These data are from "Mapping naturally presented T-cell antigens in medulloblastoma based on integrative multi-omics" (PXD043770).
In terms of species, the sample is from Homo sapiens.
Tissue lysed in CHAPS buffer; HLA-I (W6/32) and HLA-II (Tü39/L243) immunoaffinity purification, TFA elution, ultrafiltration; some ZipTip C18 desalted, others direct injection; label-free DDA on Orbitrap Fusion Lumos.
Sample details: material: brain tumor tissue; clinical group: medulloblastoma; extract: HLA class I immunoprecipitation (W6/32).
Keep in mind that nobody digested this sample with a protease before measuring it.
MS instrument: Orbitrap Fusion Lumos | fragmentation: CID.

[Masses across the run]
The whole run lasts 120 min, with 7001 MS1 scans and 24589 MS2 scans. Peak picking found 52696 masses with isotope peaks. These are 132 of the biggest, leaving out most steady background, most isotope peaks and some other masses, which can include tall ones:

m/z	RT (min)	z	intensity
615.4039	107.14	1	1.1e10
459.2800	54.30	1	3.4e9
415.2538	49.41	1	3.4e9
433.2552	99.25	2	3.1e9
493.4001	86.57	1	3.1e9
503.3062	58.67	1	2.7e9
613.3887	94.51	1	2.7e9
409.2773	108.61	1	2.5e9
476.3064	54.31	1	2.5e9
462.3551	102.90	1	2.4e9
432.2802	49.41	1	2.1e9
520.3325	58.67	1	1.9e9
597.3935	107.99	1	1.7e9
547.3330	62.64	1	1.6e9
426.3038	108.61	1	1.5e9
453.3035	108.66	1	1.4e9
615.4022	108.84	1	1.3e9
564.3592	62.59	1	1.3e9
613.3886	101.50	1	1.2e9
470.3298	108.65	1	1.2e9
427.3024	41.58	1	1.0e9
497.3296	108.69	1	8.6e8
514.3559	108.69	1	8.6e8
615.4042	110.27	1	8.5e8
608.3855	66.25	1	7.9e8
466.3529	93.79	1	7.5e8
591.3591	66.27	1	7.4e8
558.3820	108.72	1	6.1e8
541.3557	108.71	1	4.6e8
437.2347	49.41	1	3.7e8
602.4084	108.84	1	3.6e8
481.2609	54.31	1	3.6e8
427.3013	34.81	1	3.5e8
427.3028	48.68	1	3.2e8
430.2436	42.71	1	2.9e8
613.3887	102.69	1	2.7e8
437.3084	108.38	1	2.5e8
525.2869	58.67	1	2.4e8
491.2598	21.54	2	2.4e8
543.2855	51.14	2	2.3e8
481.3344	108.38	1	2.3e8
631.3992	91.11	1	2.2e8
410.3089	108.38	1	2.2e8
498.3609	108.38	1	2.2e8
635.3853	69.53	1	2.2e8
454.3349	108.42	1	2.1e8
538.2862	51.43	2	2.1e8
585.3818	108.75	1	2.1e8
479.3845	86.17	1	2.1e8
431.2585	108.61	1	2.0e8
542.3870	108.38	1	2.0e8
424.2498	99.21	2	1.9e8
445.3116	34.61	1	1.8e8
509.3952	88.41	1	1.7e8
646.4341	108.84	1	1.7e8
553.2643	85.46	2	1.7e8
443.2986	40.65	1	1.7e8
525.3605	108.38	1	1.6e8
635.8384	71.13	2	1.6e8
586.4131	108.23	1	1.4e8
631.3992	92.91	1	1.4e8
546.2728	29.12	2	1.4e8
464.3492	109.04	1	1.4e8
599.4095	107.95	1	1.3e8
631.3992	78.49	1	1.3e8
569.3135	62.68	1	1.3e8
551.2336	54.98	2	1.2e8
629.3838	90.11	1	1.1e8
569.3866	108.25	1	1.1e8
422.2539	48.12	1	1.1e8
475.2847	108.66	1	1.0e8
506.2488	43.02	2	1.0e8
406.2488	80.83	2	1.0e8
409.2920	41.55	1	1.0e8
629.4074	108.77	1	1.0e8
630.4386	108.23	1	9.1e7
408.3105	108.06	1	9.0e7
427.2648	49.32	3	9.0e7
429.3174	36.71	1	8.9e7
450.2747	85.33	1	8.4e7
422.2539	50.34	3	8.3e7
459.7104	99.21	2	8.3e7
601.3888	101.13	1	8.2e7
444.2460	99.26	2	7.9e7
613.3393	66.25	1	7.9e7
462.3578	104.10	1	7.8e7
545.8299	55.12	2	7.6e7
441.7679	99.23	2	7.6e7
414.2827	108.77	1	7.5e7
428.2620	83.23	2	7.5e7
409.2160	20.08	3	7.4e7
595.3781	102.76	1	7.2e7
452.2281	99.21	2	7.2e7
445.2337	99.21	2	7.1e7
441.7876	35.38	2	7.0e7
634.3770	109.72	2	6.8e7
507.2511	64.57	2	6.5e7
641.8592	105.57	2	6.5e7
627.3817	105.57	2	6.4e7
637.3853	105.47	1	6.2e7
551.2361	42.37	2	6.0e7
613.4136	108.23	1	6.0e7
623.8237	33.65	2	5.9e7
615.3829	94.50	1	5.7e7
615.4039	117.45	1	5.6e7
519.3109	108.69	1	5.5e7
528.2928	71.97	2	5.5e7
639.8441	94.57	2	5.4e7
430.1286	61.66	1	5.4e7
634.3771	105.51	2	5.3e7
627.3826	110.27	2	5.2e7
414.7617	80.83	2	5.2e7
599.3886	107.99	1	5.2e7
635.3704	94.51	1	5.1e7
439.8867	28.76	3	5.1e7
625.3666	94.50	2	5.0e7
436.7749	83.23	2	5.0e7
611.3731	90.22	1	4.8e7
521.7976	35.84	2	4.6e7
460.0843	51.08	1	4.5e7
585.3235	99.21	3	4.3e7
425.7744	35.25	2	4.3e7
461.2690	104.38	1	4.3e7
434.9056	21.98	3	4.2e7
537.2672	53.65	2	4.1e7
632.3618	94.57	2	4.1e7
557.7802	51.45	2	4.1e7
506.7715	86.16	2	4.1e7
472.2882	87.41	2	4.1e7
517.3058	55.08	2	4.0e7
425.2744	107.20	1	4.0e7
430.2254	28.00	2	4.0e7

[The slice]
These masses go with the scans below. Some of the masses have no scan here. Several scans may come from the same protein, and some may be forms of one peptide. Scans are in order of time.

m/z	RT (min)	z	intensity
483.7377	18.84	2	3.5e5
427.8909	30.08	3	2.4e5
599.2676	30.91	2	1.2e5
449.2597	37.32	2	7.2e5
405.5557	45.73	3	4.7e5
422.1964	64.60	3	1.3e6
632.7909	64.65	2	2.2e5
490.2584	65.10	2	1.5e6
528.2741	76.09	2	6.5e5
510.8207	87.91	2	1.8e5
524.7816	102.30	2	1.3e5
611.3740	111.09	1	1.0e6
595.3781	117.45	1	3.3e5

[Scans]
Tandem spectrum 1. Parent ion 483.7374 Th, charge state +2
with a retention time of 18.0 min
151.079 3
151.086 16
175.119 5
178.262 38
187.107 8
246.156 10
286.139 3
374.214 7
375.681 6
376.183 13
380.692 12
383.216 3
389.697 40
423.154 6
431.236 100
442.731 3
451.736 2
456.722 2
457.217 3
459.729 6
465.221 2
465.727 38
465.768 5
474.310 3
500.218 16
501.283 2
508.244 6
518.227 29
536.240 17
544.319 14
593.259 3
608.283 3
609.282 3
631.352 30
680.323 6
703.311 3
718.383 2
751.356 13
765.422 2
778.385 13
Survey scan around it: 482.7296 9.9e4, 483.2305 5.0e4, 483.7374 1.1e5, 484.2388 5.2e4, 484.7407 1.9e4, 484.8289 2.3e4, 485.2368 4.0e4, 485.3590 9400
Assignments: 431.236: y4+, 389.697: y7++, 631.352: y6+, 518.227: b5-H2O+, 536.240: b5+, 544.319: y5+, 778.385: y7+, 380.692: y7-H2O++, 246.156: y2+, 374.214: y3+, 508.244: a5+, 423.154: b4+, 175.119: y1+, 703.311: b7-H2O+, 593.259: b6+, 451.736: precursor-CH4SO++
Proposed peptide: STM[Oxidation]SIGQAR, 99%

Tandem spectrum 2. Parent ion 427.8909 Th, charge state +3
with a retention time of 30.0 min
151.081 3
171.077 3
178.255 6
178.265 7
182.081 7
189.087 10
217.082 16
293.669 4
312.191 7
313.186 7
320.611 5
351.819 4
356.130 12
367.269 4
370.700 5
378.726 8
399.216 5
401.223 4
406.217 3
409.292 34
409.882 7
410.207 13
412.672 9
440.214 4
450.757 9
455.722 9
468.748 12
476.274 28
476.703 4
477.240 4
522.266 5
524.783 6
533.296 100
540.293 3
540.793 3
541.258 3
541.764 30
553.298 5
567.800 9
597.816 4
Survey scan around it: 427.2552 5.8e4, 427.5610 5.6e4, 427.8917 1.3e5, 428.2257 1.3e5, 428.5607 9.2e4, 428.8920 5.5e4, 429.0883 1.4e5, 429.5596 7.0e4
Assignments: 533.296: y8++, 476.274: y7++, 217.082: b2+, 189.087: a2+, 524.783: y8-NH3++, 597.816: y9++
Proposed peptide: SENPFREKKF, 90%

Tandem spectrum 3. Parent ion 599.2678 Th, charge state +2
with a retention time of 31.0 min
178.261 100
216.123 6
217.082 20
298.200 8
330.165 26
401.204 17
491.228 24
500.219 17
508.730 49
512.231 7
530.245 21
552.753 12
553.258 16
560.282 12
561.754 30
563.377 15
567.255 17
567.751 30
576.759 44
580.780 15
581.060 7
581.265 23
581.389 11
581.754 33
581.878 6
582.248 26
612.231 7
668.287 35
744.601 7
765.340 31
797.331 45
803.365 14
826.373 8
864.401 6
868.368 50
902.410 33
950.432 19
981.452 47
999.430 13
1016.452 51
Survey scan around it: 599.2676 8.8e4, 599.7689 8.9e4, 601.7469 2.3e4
Assignments: 1016.452: b9+, 868.368: y7+, 508.730: b9++, 981.452: y8+, 797.331: y6+, 668.287: y5+, 902.410: b8+, 330.165: b3+, 491.228: y8++, 530.245: b5+, 217.082: b2+, 401.204: b4+, 500.219: b9-NH3++, 553.258: y4+, 999.430: b9-NH3+, 512.231: b5-H2O+
Proposed peptide: SELAEDKENY, 99%

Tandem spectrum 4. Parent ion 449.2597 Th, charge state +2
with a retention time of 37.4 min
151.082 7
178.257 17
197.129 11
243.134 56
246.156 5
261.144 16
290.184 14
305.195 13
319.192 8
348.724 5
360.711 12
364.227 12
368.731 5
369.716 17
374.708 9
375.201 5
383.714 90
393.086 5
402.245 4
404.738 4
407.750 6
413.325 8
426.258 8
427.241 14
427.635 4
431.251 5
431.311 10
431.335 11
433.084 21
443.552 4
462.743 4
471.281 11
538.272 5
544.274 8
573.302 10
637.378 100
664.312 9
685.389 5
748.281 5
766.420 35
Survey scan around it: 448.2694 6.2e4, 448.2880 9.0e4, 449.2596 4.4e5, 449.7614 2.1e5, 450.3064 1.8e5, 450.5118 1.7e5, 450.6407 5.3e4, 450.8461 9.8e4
Assignments: 637.378: b6+, 383.714: b7++, 243.134: y2-H2O+, 766.420: b7+, 261.144: y2+, 427.241: b4+, 471.281: y4+, 374.708: b7-H2O++, 319.192: b6++, 375.201: b7-NH3++, 404.738: y7-H2O++
Proposed peptide: AARQPIEL, 65%

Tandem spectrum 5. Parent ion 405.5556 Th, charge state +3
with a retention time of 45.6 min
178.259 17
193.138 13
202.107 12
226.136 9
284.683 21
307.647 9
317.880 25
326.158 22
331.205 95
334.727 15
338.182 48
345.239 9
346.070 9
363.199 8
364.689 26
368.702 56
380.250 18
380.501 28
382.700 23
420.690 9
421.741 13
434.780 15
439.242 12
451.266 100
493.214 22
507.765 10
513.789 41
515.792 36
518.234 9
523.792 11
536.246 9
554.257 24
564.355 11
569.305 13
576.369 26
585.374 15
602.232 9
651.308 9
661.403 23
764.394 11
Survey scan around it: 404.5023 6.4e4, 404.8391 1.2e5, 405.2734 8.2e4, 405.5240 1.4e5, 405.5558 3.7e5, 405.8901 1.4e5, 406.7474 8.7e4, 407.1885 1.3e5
Assignments: 451.266: y3+, 331.205: y5++, 338.182: y2+, 513.789: y8++, 554.257: b5+, 382.700: b7++, 661.403: y5+, 326.158: b6++, 439.242: b8++, 764.394: b7+, 564.355: y4+, 226.136: y3++, 651.308: b6+, 536.246: b5-H2O+
Proposed peptide: STDHIPILYR, 99%

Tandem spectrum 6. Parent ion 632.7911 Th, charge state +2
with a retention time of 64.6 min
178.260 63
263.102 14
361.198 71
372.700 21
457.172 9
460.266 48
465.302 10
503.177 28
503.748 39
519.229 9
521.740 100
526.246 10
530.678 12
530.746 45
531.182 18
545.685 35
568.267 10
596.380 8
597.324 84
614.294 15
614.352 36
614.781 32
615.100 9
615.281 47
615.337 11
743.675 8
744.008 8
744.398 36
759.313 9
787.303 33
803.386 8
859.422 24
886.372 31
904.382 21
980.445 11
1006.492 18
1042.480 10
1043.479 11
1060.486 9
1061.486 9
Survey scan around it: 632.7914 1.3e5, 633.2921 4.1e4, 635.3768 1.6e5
Assignments: 521.740: b8-H2O++, 597.324: y4+, 361.198: y2+, 460.266: y3+, 530.746: b8++, 503.748: y7++, 744.398: y5+, 787.303: b6-H2O+, 886.372: b7-H2O+, 503.177: b4-H2O+, 859.422: y6+, 372.700: y5++, 904.382: b7+, 1006.492: y7+, 263.102: int(FD), 1043.479: b8-H2O+ isotope, 1042.480: b8-H2O+, 568.267: y8++, 1061.486: b8+ isotope, 1060.486: b8+
Proposed peptide: EEFDFHVRW, 99%

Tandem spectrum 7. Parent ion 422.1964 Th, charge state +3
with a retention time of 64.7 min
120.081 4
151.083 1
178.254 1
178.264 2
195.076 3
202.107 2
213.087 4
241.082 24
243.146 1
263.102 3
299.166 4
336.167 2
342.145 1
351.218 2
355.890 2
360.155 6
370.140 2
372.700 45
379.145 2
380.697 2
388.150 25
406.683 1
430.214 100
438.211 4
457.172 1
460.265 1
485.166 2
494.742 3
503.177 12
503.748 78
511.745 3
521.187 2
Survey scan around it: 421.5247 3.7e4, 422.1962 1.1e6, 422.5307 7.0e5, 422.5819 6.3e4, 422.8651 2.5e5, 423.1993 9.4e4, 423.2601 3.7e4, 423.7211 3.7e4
The same neutral mass as scan 6, in a different charge state and at about the same time. The peaks in common include that scan's y3+, y5++ and y7++.
Assignments: 430.214: y6++, 503.748: y7++, 372.700: y5++, 388.150: b3-H2O+, 241.082: b2-H2O+, 503.177: b4-H2O+, 299.166: y4++, 120.081: imm. F, 494.742: y7-H2O++, 263.102: int(FD), 336.167: y7+++, 521.187: b4+, 460.265: y3+
Proposed peptide: EEFDFHVRW, 99%

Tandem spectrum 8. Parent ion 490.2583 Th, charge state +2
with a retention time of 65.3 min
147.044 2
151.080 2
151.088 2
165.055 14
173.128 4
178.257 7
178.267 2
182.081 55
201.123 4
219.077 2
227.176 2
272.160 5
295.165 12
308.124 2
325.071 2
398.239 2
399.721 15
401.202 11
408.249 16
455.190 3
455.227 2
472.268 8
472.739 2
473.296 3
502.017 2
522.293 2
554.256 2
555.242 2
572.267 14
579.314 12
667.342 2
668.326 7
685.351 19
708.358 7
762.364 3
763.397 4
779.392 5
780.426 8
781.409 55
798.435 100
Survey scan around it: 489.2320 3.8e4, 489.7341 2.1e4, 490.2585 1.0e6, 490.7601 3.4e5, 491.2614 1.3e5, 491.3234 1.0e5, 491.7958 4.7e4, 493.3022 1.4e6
Assignments: 798.435: b8+, 182.081: y1+, 781.409: b8-NH3+, 685.351: b7+, 408.249: y3+, 572.267: b6+, 295.165: y2+, 579.314: y5+, 401.202: b4+, 780.426: b8-H2O+, 708.358: y6+, 668.326: b7-NH3+, 779.392: y7+, 272.160: b3+, 201.123: b2+, 173.128: a2+, 762.364: y7-NH3+, 554.256: b6-H2O+, 555.242: b6-NH3+, 522.293: y4+, 398.239: int(GNLL), 227.176: int(LL), 667.342: b7-H2O+
Proposed peptide: SLAEGNLLY, 99%

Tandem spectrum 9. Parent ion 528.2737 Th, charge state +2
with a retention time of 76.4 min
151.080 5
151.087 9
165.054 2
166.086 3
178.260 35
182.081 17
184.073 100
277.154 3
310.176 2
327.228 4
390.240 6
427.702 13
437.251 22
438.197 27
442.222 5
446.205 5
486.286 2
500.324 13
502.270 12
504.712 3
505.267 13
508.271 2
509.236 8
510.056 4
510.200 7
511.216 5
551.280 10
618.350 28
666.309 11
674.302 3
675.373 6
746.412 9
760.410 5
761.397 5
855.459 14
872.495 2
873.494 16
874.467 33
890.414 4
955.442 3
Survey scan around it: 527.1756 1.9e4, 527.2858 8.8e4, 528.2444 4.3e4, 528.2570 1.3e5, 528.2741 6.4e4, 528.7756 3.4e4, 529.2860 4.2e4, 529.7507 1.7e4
Assignments: 874.467: b9+, 182.081: y1+, 505.267: b4+, 551.280: y6+, 746.412: b7+, 277.154: b2+
Proposed peptide: YIDLGALAGY, 85%

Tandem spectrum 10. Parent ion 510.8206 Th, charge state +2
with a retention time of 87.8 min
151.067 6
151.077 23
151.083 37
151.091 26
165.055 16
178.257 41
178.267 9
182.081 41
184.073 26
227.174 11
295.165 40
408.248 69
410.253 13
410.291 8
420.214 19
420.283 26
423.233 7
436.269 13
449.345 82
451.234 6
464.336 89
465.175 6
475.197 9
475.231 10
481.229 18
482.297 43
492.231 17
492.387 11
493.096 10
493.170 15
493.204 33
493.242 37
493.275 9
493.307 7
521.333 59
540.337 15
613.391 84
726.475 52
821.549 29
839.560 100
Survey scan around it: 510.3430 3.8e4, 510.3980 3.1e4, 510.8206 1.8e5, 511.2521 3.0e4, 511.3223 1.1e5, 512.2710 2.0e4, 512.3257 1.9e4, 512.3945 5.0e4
Assignments: 839.560: b8+, 613.391: b6+, 408.248: y3+, 521.333: y4+, 726.475: b7+, 482.297: b5-H2O+, 182.081: y1+, 295.165: y2+, 821.549: b8-H2O+, 227.174: int(LL)
Proposed peptide: IVTSVLLLY, 99%

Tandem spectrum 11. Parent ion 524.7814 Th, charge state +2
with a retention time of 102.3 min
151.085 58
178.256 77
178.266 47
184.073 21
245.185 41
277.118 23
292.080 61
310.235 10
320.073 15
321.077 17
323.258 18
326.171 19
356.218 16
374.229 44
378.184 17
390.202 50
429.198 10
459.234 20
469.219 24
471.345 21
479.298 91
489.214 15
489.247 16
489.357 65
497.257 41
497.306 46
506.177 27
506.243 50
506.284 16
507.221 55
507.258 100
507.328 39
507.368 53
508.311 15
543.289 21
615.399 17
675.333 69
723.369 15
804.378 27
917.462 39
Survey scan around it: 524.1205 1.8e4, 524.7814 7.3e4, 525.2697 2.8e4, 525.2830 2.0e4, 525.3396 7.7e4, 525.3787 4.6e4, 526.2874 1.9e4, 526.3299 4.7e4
Assignments: 675.333: b6+, 374.229: y3+, 245.185: y2+, 917.462: b8+, 804.378: b7+, 356.218: y3-H2O+
Proposed peptide: AEVDIFELL, 90% or IIADFDELL, 5%

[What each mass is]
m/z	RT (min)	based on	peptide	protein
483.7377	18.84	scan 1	STM[Oxidation]SIGQAR	GNG3
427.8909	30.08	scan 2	SENPFREKKF	GNG3 (or a close relative)
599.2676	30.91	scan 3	SELAEDKENY	HSP90AB1
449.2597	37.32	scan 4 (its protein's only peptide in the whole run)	AARQPIEL (uncertain)	BCAS2, if the peptide is right (rests on one peptide)
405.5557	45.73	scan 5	STDHIPILYR	GFPT1
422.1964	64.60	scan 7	EEFDFHVRW	USO1
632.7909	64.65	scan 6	EEFDFHVRW	USO1
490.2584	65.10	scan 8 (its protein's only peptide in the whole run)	SLAEGNLLY	VPS37B (rests on one peptide)
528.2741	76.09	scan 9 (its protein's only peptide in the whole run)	YIDLGALAGY	MAP3K8 (rests on one peptide)
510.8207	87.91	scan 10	IVTSVLLLY	TBC1D9B (or a close relative)
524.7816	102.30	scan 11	AEVDIFELL	TBC1D9B
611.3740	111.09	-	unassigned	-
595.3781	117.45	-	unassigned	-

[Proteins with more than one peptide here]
- Scans 1 and 2: 2 peptides of Guanine nucleotide-binding protein G(I)/G(S)/G(O) subunit gamma-3 (GNG3, P63215). These scans cover residues 9-17 and 61-70 of its 75 residues. 1 of the peptides could also come from a close relative.
- Scans 10 and 11: 2 peptides of TBC1 domain family member 9B (TBC1D9B, Q66K14). These scans cover residues 598-606 and 759-767 of its 1250 residues. 1 of the peptides could also come from a close relative.